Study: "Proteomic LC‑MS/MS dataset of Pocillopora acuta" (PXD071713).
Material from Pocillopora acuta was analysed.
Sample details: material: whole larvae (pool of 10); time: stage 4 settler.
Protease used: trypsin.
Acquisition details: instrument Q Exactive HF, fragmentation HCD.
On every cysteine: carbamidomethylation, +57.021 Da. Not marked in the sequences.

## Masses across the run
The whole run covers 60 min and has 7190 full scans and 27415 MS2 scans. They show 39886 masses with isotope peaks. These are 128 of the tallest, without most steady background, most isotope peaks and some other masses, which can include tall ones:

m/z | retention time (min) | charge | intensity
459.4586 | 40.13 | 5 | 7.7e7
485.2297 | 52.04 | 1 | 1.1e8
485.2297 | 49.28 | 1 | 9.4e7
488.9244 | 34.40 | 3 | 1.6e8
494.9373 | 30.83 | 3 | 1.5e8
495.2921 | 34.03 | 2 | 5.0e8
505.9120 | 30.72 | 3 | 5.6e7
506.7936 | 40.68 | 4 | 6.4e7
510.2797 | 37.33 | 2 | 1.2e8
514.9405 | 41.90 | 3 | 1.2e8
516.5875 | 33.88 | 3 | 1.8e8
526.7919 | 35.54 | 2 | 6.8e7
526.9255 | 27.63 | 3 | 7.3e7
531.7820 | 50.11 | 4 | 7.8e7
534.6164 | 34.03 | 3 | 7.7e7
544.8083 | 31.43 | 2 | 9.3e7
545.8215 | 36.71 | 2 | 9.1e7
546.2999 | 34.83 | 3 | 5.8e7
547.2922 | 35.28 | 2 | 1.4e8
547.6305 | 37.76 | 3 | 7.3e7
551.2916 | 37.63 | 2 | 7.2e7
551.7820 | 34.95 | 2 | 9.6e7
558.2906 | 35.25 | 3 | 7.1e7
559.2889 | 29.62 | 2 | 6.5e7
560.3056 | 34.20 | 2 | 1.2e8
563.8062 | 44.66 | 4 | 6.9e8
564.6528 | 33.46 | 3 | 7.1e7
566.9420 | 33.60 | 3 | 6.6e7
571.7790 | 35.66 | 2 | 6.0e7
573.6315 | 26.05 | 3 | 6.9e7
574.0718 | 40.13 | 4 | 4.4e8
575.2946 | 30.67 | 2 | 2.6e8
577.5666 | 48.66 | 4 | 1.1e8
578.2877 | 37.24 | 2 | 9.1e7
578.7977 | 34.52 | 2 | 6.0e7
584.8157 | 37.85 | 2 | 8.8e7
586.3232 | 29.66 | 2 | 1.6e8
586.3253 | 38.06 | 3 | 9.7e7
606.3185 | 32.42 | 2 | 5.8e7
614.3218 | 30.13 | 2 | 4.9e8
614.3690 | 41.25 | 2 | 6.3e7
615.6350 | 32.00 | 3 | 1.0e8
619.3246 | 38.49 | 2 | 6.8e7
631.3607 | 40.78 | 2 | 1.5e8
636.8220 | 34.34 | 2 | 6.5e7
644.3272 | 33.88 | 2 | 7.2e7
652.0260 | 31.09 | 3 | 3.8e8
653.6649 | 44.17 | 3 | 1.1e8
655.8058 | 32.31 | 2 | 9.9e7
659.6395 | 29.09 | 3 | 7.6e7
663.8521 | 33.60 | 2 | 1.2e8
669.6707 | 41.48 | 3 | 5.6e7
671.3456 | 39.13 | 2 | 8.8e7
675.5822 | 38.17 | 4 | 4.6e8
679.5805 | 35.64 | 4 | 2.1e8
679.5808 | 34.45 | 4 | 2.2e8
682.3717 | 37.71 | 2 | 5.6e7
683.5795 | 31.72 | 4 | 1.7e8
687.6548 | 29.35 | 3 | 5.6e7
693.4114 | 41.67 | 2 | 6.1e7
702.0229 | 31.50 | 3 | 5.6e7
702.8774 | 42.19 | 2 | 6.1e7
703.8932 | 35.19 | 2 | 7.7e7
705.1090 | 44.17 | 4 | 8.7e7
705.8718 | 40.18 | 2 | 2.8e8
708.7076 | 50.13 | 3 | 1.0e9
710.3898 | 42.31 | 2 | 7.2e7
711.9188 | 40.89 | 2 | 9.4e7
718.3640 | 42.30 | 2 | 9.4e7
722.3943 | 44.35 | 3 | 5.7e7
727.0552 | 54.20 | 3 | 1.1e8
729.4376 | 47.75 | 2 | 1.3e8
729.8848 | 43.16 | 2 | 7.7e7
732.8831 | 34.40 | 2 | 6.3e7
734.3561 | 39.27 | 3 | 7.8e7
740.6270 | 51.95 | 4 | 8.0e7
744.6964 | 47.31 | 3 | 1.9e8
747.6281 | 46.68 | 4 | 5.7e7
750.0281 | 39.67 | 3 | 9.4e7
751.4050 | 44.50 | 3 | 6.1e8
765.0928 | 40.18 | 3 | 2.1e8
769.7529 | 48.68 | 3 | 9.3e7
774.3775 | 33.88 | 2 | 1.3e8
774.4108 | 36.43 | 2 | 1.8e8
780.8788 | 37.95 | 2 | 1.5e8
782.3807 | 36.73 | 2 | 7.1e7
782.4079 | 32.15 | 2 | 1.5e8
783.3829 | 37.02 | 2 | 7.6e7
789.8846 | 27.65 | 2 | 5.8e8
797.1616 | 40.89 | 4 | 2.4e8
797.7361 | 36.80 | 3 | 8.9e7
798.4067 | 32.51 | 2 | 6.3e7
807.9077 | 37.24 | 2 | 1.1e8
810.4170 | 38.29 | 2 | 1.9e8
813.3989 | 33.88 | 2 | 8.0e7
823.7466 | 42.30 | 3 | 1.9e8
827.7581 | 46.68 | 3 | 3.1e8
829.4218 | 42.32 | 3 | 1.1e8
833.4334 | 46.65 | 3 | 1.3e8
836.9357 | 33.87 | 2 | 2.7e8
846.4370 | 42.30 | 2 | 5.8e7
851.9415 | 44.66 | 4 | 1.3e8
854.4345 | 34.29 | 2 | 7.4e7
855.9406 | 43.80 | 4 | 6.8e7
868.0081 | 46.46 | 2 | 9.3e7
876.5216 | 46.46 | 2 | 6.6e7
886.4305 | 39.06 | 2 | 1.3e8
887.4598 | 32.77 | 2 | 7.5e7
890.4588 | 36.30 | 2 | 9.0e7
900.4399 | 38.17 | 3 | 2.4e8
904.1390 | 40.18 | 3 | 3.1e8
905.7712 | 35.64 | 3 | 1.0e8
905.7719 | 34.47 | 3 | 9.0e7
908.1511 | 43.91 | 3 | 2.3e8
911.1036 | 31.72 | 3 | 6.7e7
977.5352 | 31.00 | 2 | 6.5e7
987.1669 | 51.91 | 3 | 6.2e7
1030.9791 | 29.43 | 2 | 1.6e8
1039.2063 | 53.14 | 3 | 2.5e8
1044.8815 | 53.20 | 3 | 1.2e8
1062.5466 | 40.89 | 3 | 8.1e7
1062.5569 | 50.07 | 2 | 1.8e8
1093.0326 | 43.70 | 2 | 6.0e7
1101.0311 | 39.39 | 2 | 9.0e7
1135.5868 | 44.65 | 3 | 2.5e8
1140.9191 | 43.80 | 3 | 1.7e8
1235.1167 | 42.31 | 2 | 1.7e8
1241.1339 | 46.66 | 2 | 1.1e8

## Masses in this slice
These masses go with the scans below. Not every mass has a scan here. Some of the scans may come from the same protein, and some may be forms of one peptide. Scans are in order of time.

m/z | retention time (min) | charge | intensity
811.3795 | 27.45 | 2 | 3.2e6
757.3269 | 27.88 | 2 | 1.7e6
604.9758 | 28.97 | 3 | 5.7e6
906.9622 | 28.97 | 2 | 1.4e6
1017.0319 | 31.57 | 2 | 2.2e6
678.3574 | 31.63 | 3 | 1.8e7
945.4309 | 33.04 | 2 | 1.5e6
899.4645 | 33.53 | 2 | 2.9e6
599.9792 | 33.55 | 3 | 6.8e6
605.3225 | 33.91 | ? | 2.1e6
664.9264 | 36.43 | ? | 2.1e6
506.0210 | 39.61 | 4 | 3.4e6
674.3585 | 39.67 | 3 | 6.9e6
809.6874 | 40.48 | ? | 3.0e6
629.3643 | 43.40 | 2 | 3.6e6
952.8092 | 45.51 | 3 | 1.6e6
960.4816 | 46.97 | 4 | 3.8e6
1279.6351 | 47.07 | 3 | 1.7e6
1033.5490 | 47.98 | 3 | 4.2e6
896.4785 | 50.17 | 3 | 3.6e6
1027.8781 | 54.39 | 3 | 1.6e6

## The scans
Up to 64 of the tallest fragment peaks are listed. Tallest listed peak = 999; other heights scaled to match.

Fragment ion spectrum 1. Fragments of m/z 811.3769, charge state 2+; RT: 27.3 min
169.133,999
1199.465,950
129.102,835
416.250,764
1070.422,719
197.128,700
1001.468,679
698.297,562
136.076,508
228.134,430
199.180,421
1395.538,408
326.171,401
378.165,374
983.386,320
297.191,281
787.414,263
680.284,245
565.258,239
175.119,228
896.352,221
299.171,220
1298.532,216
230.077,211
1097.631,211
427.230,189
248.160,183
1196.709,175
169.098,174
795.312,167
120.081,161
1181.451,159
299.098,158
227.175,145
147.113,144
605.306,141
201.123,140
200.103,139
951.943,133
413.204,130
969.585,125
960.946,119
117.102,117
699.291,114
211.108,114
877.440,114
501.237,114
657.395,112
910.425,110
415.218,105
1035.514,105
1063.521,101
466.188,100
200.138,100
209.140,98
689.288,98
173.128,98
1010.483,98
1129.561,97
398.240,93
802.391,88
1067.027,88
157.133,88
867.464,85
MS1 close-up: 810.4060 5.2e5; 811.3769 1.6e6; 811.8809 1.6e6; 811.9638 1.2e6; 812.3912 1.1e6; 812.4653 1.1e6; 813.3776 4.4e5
First choice: IIPVESSTDDVCMR (90%)
Peak assignments:
y10: 1199.465
y9: 1070.422
y12^2+: 698.297
a2: 199.180
internal PVE: 326.171
y8: 983.386
y5: 680.284
y4: 565.258
y1: 175.119
y7: 896.352
y11: 1298.532
y6: 795.312
y10-H2O: 1181.451
b2: 227.175
internal PVES: 413.204
y3: 466.188
y12-H2O^2+: 689.288
Probably mixed in: VQAQVQAQLGAIPAKT (2+), giving b2 228.134, y2 248.160, b3 299.171, y4 416.250, b4 427.230, y7 657.395, y11 1097.631

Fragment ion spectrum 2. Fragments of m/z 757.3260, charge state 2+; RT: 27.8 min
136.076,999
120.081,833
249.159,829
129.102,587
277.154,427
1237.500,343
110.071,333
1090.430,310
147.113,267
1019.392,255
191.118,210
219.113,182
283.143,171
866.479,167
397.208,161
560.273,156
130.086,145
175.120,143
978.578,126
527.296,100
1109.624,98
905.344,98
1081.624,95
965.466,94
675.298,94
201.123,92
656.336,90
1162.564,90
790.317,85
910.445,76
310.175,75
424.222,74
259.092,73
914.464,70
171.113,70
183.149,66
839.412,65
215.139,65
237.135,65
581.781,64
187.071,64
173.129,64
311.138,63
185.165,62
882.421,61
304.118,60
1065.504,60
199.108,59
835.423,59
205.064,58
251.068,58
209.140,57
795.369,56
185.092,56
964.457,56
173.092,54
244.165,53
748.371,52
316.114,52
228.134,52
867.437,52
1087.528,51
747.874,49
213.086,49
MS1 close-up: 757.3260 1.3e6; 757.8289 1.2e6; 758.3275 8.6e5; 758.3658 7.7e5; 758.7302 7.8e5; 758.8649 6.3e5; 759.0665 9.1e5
First choice: IYFANDDDYSYK (99%)
Peak assignments:
Y immonium: 136.076
F immonium: 120.081
a2: 249.159
y1-H2O: 129.102
b2: 277.154
y10: 1237.500
y9: 1090.430
y1: 147.113
y8: 1019.392
internal FA-CO: 191.118
internal FA: 219.113
internal YF-CO: 283.143
y3: 397.208
y4: 560.273
y1-NH3: 130.086
y7: 905.344
y5: 675.298
y6: 790.317
y2: 310.175
b3: 424.222
internal YF: 311.138

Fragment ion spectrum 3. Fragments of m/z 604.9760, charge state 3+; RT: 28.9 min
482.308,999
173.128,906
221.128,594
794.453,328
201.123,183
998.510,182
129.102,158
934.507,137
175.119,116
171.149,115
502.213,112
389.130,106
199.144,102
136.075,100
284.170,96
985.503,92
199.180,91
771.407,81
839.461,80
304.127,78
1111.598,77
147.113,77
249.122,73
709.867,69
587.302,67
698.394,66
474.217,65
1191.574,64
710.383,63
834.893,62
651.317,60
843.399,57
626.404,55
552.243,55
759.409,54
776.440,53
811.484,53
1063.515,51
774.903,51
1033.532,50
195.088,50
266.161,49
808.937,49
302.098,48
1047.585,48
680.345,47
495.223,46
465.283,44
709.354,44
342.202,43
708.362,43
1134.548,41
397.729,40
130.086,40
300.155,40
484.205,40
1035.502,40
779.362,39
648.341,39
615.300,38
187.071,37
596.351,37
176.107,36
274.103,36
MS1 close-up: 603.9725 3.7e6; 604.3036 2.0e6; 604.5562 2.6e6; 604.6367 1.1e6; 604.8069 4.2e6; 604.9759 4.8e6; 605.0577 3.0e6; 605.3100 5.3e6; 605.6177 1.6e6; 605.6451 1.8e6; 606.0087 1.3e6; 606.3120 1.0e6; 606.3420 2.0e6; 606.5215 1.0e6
First choice: SISGEDLLGM(ox)PTAQLHK (99%)
Peak assignments:
a2: 173.128
y7: 794.453
b2: 201.123
y9: 998.510
y1-H2O: 129.102
y9-CH4SO: 934.507
internal SGED: 389.130
y2: 284.170
y10: 1111.598
y1: 147.113
b5: 474.217
y7-H2O: 776.440
y2-H2O: 266.161
internal GED: 302.098
internal DLL: 342.202
y7^2+: 397.729
y1-NH3: 130.086
internal PTAQLH: 648.341
y5: 596.351
internal SGE: 274.103

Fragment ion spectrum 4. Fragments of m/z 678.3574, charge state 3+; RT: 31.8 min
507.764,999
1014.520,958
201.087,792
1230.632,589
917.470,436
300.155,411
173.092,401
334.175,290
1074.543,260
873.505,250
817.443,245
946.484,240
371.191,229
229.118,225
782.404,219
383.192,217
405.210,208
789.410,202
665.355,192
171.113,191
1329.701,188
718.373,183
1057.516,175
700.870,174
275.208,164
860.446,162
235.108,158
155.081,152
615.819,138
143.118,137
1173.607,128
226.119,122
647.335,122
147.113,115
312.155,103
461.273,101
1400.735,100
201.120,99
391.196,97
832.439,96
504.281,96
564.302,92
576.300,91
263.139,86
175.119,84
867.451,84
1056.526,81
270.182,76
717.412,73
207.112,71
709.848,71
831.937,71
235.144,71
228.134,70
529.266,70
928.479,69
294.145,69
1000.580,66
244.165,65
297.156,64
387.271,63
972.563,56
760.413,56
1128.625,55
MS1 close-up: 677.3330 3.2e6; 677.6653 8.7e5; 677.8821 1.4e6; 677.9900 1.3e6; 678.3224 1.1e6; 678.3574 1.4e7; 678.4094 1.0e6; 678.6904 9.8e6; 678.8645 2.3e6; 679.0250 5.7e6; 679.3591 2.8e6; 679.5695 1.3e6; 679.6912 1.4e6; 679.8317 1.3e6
First choice: AEVAVYAVGVQEGLADADKK (99%)
Peak assignments:
b2: 201.087
y12: 1230.632
b3: 300.155
a2: 173.092
internal AVY: 334.175
y10: 1074.543
y8: 817.443
y9: 946.484
b4: 371.191
internal EV: 229.118
y15^2+: 782.404
internal AVYA: 405.210
y13^2+: 665.355
internal VA: 171.113
y13: 1329.701
y10-NH3: 1057.516
y14^2+: 700.870
y2: 275.208
b9: 860.446
internal YA: 235.108
y12^2+: 615.819
internal VA-CO: 143.118
y11: 1173.607
y6: 647.335
y1: 147.113
y4: 461.273
y14: 1400.735
internal YAVG: 391.196
y16^2+ isotope: 832.439
y5: 576.300
internal VY: 263.139
y17^2+: 867.451
y10-H2O: 1056.526
internal VAV: 270.182
internal YA-CO: 207.112
y16^2+: 831.937
internal VY-CO: 235.144
internal VQ: 228.134
y10-NH3^2+: 529.266
y9-H2O: 928.479
y7: 760.413

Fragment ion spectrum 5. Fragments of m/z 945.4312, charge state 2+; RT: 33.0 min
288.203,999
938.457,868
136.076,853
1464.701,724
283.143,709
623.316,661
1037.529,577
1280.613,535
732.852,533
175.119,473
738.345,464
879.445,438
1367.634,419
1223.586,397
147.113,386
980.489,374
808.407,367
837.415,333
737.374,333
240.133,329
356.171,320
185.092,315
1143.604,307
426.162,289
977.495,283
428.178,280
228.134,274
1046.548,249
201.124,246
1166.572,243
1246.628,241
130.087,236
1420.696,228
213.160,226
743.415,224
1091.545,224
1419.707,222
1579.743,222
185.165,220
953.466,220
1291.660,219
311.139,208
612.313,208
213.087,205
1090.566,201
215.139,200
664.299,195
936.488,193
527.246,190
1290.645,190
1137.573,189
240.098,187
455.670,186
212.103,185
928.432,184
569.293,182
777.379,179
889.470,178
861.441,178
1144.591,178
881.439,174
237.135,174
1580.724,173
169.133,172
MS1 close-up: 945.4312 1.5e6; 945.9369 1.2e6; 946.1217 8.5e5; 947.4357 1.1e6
First choice: FYDPSGGEVTVDGYDIR (99%)
Peak assignments:
y2: 288.203
y8: 938.457
Y immonium: 136.076
y14: 1464.701
a2: 283.143
y5: 623.316
y9: 1037.529
y12: 1280.613
y14^2+: 732.852
y1: 175.119
y6: 738.345
y13: 1367.634
y11: 1223.586
y7: 837.415
internal PS: 185.092
b3: 426.162
internal PSGGE: 428.178
internal VT: 201.124
y10: 1166.572
y15: 1579.743
b2: 311.139
internal DP: 213.087
internal PSGGEV: 527.246
Probably mixed in: EKLNYVALDFEQEM(ox)QTAASSSSLEK (3+), giving y1 147.113, y7 737.374, y8 808.407, y9 879.445, y10 980.489, b9 1046.548

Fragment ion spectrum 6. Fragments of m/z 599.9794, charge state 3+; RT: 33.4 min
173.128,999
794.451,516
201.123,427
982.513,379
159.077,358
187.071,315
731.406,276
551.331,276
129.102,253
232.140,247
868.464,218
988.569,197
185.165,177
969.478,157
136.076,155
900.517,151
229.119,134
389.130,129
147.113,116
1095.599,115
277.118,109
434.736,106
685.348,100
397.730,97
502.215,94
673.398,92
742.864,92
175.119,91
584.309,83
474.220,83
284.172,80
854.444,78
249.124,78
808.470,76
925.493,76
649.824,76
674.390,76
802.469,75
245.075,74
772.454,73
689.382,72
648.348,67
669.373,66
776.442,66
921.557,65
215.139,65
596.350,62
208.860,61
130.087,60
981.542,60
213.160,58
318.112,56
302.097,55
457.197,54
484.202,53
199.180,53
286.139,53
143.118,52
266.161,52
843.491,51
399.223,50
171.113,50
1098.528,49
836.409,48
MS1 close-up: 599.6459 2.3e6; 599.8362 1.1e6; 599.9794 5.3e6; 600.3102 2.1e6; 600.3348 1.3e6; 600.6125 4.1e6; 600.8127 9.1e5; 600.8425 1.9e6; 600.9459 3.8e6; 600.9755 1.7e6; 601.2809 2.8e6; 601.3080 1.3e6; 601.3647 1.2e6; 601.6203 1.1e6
First choice: SISGEDLLGMPTAQLHK with an M+1 precursor (99%)
Peak assignments:
a2: 173.128
y7: 794.451
b2: 201.123
y9: 982.513
y1-H2O: 129.102
internal SGED: 389.130
y1: 147.113
y10: 1095.599
y7^2+: 397.730
b5: 474.220
y2: 284.172
y8: 925.493
internal PTAQLH: 648.348
y7-H2O: 776.442
y5: 596.350
y1-NH3: 130.087
internal GED: 302.097
y2-H2O: 266.161
internal DLLG: 399.223

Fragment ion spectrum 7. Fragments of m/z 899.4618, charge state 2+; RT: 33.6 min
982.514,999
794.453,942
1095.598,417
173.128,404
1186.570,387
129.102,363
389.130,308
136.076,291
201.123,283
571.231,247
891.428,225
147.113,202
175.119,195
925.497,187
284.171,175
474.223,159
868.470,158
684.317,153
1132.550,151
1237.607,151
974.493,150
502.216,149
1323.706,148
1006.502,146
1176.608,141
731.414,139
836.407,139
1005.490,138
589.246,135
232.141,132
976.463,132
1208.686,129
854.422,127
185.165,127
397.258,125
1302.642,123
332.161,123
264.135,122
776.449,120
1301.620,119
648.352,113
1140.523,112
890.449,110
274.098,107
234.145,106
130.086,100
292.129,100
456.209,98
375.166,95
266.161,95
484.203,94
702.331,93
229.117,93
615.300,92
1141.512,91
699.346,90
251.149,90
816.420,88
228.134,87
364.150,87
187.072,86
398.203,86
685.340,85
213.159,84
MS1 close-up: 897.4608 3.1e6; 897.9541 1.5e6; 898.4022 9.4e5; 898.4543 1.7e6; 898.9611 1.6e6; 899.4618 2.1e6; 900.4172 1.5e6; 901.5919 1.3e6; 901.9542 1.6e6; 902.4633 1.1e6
First choice: SISGEDLLGMPTAQLHK with an M+1 precursor (99%)
Peak assignments:
y9: 982.514
y7: 794.453
y10: 1095.598
a2: 173.128
y1-H2O: 129.102
internal SGED: 389.130
b2: 201.123
b6-H2O: 571.231
y1: 147.113
y8: 925.497
y2: 284.171
b5: 474.223
b7-H2O: 684.317
y12: 1323.706
b6: 589.246
y11: 1208.686
b9-H2O: 854.422
y3: 397.258
y7-H2O: 776.449
precursor-NH3^2+: 890.449
y1-NH3: 130.086
b5-H2O: 456.209
y2-H2O: 266.161
b7: 702.331
internal DL: 229.117
internal LH: 251.149
internal GE: 187.072
internal PTAQ: 398.203

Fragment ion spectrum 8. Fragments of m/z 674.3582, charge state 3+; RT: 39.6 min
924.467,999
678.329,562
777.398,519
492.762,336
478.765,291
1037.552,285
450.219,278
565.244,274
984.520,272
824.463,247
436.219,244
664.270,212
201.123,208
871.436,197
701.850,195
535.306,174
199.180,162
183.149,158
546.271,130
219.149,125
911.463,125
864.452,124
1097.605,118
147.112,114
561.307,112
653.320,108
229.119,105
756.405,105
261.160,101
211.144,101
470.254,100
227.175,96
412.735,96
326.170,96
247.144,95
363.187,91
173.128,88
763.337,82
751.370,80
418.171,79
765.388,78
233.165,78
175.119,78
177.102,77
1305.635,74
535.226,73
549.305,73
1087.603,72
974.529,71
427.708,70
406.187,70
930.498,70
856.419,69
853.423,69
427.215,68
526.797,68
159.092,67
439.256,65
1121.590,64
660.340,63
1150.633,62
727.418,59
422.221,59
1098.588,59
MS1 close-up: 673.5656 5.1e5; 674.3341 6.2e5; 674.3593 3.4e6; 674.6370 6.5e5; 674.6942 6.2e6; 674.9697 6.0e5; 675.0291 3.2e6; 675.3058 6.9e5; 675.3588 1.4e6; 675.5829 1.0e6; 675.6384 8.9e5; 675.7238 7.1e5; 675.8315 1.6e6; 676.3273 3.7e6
First choice: KCEKPLDIIFVLDSSEK (99%)
Peak assignments:
y8: 924.467
y6: 678.329
y7: 777.398
b8^2+: 492.762
y9: 1037.552
y4: 450.219
y5: 565.244
b8: 984.520
b7^2+: 436.219
internal LD-CO: 201.123
b7: 871.436
y14^3+: 535.306
internal II-CO: 199.180
internal PL-CO: 183.149
b4: 546.271
internal FV-CO: 219.149
b15-H2O^2+: 864.452
b9: 1097.605
y1: 147.112
internal LD: 229.119
b6: 756.405
internal IF: 261.160
internal PL: 211.144
internal II: 227.175
internal PLD: 326.170
internal FV: 247.144
y3: 363.187
b3: 418.171
internal IF-CO: 233.165
b9^2+: 549.305
b7-NH3^2+: 427.708
b7-H2O: 853.423
b7-H2O^2+: 427.215
internal PLDI: 439.256
y10: 1150.633

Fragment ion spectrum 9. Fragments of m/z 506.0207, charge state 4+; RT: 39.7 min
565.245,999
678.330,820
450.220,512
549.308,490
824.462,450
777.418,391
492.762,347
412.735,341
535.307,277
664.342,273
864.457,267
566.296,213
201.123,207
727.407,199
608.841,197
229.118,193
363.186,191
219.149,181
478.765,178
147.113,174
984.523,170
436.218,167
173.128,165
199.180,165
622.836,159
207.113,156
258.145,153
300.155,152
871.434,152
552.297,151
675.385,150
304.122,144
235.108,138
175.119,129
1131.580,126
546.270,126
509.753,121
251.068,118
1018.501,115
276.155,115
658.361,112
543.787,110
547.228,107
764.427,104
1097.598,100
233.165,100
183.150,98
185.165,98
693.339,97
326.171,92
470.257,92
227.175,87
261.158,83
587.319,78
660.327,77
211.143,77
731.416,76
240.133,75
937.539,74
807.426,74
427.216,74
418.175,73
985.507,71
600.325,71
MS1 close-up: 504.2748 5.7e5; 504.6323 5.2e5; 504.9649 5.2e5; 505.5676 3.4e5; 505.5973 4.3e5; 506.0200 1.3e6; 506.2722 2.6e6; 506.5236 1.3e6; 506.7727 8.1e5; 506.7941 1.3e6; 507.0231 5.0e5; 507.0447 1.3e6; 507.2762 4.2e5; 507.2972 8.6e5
The same neutral mass as scan 8, at another charge and at about the same time. Recurring here: that scan's b9, b9^2+, y1, y3, y4, y5, y6 and y14^3+.
First choice: KCEKPLDIIFVLDSSEK (99%)
Peak assignments:
y5: 565.245
y6: 678.330
y4: 450.220
b9^2+: 549.308
b13-H2O^2+: 777.418
b8^2+: 492.762
y14^3+: 535.307
b15-H2O^2+: 864.457
internal LD-CO: 201.123
internal LD: 229.118
y3: 363.186
y1: 147.113
b8: 984.523
b7^2+: 436.218
internal II-CO: 199.180
b10^2+: 622.836
y2-H2O: 258.145
b7: 871.434
b4: 546.270
y2: 276.155
b9: 1097.598
internal IF-CO: 233.165
internal PL-CO: 183.150
internal PLD: 326.171
internal II: 227.175
internal IF: 261.158
internal PL: 211.143
b7-H2O^2+: 427.216
b3: 418.175

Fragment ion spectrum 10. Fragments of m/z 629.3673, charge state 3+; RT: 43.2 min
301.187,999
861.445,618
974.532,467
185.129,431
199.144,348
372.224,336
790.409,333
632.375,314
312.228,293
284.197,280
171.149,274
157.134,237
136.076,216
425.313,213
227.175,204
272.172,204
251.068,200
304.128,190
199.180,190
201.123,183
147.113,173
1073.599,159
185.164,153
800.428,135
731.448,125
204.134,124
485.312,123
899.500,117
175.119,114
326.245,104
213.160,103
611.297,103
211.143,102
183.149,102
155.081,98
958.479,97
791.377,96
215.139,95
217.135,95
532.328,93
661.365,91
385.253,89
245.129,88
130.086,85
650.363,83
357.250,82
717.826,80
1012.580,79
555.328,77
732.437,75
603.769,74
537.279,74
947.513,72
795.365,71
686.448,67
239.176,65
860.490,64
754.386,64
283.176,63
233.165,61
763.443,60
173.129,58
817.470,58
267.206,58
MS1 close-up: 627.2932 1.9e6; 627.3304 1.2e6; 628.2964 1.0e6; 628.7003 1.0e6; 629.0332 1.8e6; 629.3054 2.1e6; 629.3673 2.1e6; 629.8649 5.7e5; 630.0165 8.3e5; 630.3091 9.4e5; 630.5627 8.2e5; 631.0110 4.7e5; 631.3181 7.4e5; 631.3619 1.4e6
First choice: VVILITGGPSSEVFLAPGK with an M+2 precursor (99%)
Peak assignments:
y3: 301.187
b2: 199.144
y4: 372.224
y6: 632.375
b3: 312.228
a2: 171.149
b4: 425.313
y1: 147.113
y7: 731.448
y2: 204.134
y5: 485.312
internal VIL: 326.245
y1-NH3: 130.086
y9: 947.513
y8: 860.490
y3-H2O: 283.176

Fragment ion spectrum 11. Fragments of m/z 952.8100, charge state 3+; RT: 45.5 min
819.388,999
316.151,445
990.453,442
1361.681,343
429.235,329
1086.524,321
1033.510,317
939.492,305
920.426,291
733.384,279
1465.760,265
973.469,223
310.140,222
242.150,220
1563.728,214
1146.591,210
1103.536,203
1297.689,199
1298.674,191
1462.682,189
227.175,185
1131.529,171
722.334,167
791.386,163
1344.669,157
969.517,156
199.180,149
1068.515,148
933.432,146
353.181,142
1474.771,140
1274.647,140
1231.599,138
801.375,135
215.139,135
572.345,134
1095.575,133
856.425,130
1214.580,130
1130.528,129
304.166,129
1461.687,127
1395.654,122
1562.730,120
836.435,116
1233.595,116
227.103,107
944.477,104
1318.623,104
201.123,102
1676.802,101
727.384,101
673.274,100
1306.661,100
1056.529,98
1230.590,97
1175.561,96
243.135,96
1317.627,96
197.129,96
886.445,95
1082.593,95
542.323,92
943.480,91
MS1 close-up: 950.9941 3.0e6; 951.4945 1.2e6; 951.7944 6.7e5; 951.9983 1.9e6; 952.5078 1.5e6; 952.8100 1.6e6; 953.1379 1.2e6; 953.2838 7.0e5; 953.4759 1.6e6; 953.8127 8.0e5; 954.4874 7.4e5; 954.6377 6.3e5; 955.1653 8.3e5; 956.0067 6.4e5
First choice: FGVIQYQSYPETVIQLGNPPFTDDK (90%)
Peak assignments:
y7: 819.388
y9: 990.453
b9: 1086.524
y10: 1103.536
y6: 722.334
y12: 1344.669
b9-H2O: 1068.515
y8: 933.432
y11: 1231.599
y7-H2O: 801.375
y11-NH3: 1214.580
b3: 304.166
b12-H2O: 1395.654
b7: 836.435

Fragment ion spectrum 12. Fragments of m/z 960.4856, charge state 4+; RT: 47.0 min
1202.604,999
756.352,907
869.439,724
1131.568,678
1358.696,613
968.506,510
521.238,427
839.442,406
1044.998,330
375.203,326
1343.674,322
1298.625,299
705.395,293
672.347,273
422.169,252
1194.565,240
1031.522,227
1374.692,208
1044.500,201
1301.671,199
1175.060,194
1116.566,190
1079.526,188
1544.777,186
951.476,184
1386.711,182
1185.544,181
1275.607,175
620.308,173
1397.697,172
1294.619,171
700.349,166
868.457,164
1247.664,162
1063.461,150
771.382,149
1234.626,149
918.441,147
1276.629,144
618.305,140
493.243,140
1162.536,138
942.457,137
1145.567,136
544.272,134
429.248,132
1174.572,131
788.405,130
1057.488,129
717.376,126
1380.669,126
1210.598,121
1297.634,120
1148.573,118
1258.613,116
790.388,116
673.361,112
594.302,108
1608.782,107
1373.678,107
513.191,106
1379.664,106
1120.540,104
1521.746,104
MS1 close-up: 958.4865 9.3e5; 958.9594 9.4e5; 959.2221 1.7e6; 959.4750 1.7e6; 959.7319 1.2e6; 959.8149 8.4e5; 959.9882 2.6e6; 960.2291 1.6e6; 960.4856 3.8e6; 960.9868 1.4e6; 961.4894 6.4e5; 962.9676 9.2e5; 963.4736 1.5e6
First choice: DRNQYLQLNLGAPTTIGMIETQGQYYYPNFVTK with an M+2 precursor (90%)
Peak assignments:
b11-NH3: 1298.625
y6: 705.395
y9: 1194.565
b8: 1031.522
b12: 1386.711
y7: 868.457
b7: 918.441
b9: 1145.567
y11 isotope: 1380.669
b6: 790.388
y13: 1608.782
y11: 1379.664

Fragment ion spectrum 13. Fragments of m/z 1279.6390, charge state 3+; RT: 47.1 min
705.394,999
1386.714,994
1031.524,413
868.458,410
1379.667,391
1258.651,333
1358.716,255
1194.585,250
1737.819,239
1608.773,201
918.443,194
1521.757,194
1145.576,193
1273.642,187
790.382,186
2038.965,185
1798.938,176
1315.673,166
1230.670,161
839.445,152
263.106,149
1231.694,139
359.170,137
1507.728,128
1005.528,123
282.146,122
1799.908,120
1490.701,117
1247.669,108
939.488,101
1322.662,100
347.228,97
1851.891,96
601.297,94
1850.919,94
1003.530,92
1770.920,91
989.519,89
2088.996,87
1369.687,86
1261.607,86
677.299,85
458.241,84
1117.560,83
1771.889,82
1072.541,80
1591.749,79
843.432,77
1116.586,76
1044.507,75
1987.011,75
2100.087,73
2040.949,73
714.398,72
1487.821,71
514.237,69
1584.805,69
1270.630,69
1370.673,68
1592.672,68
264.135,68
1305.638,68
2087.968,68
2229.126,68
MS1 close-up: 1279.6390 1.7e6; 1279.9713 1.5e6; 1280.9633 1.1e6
First choice: DRNQYLQLNLGAPTTIGMIETQGQYYYPNFVTK (99%)
Peak assignments:
y6: 705.394
b12: 1386.714
b8: 1031.524
y7: 868.458
y11: 1379.667
b10: 1258.651
a12: 1358.716
y9: 1194.585
y14: 1737.819
y13: 1608.773
b7: 918.443
b9: 1145.576
precursor-H2O^3+: 1273.642
b6: 790.382
y17: 2038.965
b16: 1798.938
b11: 1315.673
internal PNF: 359.170
y12: 1507.728
y12-NH3: 1490.701
y10: 1322.662
y3: 347.228
internal PTTIGM: 601.297
y15: 1850.919
a8: 1003.530
b12-NH3: 1369.687
y22^2+: 1261.607
b5: 677.299
internal PNFV: 458.241
y13-NH3: 1591.749
b15^2+: 843.432
b18: 1987.011
b19: 2100.087
b4: 514.237
b14: 1584.805
y10-NH3: 1305.638
b20: 2229.126

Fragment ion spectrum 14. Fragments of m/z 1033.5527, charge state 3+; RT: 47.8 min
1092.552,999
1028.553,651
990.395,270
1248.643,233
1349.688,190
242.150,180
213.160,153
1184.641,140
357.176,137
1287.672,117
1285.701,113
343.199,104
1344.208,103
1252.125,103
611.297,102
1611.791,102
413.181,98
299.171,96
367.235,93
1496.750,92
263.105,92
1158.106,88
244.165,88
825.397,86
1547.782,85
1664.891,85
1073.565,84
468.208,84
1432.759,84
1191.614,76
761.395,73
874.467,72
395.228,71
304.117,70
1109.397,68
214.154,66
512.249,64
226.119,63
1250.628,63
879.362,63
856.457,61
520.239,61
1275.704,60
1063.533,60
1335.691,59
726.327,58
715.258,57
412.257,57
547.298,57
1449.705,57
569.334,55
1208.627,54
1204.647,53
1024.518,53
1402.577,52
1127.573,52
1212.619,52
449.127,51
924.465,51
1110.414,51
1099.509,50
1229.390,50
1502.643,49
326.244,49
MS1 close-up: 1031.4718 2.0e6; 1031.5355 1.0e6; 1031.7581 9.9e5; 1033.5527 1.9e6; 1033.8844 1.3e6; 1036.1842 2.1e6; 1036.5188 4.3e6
First choice: QLGIIASTPTSEHVFELADFATVLKDAPK (90%)
Peak assignments:
b2: 242.150
y24^2+: 1287.672
y25^2+: 1344.208
y23^2+: 1252.125
b3: 299.171
y21^2+: 1158.106
y2: 244.165
y15: 1664.891
b4-NH3: 395.228
a2: 214.154
y12: 1275.704
b13: 1335.691
b4: 412.257
y22^2+: 1208.627
y11: 1204.647
Probably mixed in: VILQDFTGVPAVVDFAAM(ox)R (2+), giving b2 213.160, b3 326.244, b5 569.334, y5 611.297, y6 726.327, y7 825.397, b8 874.467, y8 924.465, y10 1092.552, y11 1191.614, y12 1248.643, y13 1349.688, y14 1496.750, y15 1611.791

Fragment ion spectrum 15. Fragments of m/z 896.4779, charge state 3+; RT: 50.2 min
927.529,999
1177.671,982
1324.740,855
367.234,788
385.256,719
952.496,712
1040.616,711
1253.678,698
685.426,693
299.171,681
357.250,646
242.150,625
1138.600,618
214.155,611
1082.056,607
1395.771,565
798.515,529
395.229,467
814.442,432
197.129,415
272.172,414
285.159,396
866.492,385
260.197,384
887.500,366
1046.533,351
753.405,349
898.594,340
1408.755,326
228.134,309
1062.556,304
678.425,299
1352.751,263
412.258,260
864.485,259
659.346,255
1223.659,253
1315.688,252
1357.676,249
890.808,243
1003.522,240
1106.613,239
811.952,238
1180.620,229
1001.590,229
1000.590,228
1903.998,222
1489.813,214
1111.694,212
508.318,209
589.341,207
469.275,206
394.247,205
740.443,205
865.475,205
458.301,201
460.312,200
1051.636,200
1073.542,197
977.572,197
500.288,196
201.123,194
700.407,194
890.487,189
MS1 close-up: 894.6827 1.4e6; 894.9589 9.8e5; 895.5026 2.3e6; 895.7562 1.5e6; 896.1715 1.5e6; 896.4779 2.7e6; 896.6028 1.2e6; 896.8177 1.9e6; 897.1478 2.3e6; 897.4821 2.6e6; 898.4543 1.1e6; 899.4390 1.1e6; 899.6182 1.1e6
Relative to scan 14, the neutral mass is about 411.22 Da lighter. Recurring here: that scan's b2, b3 and b4. Moved by the same mass, divided by the ion's charge: scan 14's y12 to 864.485 (y8 here), y15 to 1253.678 (y11 here), y21^2+ to 952.496 (y17^2+ here), y23^2+ to 1046.533 (y19^2+ here), y24^2+ to 1082.056 (y20^2+ here).
First choice: QLGIIASTPTSEHVFELADFATVLK (99%)
Peak assignments:
y17^2+: 952.496
y11: 1253.678
b3: 299.171
b2: 242.150
y21^2+: 1138.600
a2: 214.155
y20^2+: 1082.056
b4-NH3: 395.229
y2: 260.197
y19^2+: 1046.533
y6: 678.425
y12: 1352.751
b4: 412.258
y8: 864.485
b13-H2O^2+: 659.346
y23^2+: 1223.659
precursor-NH3^3+: 890.808
y10: 1106.613
b12-H2O: 1180.620
y17: 1903.998
y13: 1489.813
b5-NH3: 508.318
b4-H2O: 394.247
y4: 460.312
y20-NH3^2+: 1073.542
y9: 977.572
precursor-H2O^3+: 890.487

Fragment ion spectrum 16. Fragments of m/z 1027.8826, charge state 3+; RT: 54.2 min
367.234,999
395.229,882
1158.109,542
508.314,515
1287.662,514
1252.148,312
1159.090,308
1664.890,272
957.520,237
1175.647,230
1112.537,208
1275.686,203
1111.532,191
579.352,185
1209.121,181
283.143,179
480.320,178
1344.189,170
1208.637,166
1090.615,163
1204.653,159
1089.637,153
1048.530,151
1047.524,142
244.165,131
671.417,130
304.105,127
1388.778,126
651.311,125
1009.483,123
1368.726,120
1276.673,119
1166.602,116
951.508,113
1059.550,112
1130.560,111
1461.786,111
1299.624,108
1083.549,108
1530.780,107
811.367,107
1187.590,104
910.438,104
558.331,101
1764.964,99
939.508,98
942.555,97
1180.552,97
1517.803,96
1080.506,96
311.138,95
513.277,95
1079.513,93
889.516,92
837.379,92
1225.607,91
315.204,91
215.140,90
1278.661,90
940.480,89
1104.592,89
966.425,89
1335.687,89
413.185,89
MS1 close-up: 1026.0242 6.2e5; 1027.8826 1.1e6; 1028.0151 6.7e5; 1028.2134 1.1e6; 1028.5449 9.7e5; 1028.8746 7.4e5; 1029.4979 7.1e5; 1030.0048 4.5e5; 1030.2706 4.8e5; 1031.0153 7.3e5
Relative to scan 14, this peptide measures about 17.01 Da lighter. Recurring here: that scan's y11, y12, y15, y21^2+, y22^2+, y23^2+, y24^2+ and y25^2+.
First choice: (pyro)-QLGIIASTPTSEHVFELADFATVLKDAPK (90%)
Peak assignments:
a4: 367.234
b4: 395.229
y21^2+: 1158.109
b5: 508.314
y24^2+: 1287.662
y23^2+: 1252.148
y15: 1664.890
y12: 1275.686
b6: 579.352
a5: 480.320
y25^2+: 1344.189
y22^2+: 1208.637
y11: 1204.653
y10: 1089.637
y2: 244.165
y6: 671.417
y13: 1388.778
b13-NH3^2+: 651.311
y5: 558.331
y9: 942.555
y14: 1517.803
y3: 315.204
y24-H2O^2+: 1278.661
y25-NH3^2+: 1335.687

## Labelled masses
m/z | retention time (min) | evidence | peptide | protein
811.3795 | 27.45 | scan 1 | IIPVESSTDDVCMR | Uncharacterized protein (A0AAU9XTS5)
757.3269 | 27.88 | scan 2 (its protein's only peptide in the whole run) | IYFANDDDYSYK | Cation-dependent mannose-6-phosphate receptor (A0AAU9X435) (rests on one peptide)
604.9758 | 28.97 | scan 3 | SISGEDLLGM(ox)PTAQLHK | Uncharacterized protein (A0AAU9XTS5)
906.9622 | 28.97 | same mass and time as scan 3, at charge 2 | SISGEDLLGM(ox)PTAQLHK | Uncharacterized protein (A0AAU9XTS5)
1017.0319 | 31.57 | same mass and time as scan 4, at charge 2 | AEVAVYAVGVQEGLADADKK | Uncharacterized protein (A0AAU9XTS5)
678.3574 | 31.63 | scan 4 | AEVAVYAVGVQEGLADADKK | Uncharacterized protein (A0AAU9XTS5)
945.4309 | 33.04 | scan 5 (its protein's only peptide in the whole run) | FYDPSGGEVTVDGYDIR | Bile salt export pump (A0A3M6TT74) (rests on one peptide)
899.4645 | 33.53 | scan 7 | SISGEDLLGMPTAQLHK with an M+1 precursor | Uncharacterized protein (A0AAU9XTS5)
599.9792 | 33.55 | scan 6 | SISGEDLLGMPTAQLHK with an M+1 precursor | Uncharacterized protein (A0AAU9XTS5)
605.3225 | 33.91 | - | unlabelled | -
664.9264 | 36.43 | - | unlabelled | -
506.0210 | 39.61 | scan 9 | KCEKPLDIIFVLDSSEK | Uncharacterized protein (A0AAU9XTS5)
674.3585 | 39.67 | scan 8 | KCEKPLDIIFVLDSSEK | Uncharacterized protein (A0AAU9XTS5)
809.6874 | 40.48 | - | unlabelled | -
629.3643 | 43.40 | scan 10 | VVILITGGPSSEVFLAPGK with an M+2 precursor | Uncharacterized protein (A0AAU9XTS5)
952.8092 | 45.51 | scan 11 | FGVIQYQSYPETVIQLGNPPFTDDK | Uncharacterized protein (A0AAU9XTS5)
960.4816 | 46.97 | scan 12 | DRNQYLQLNLGAPTTIGMIETQGQYYYPNFVTK with an M+2 precursor | Uncharacterized protein (A0AAU9XTS5)
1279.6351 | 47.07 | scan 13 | DRNQYLQLNLGAPTTIGMIETQGQYYYPNFVTK | Uncharacterized protein (A0AAU9XTS5)
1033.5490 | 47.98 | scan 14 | QLGIIASTPTSEHVFELADFATVLKDAPK | Uncharacterized protein (A0AAU9XTS5)
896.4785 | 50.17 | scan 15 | QLGIIASTPTSEHVFELADFATVLK | Uncharacterized protein (A0AAU9XTS5)
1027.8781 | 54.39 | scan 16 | (pyro)-QLGIIASTPTSEHVFELADFATVLKDAPK | Uncharacterized protein (A0AAU9XTS5)

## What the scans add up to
- Scans 1, 3, 4, 6, 7, 8, 9, 10, 11, 12, 13, 14, 15 and 16: 9 peptides of Uncharacterized protein (PMEA_00030605, A0AAU9XTS5, Pocillopora meandrina). These scans cover residues 303-319, 346-370, 410-465, 470-498, 732-764 and 808-821 of its 880 residues.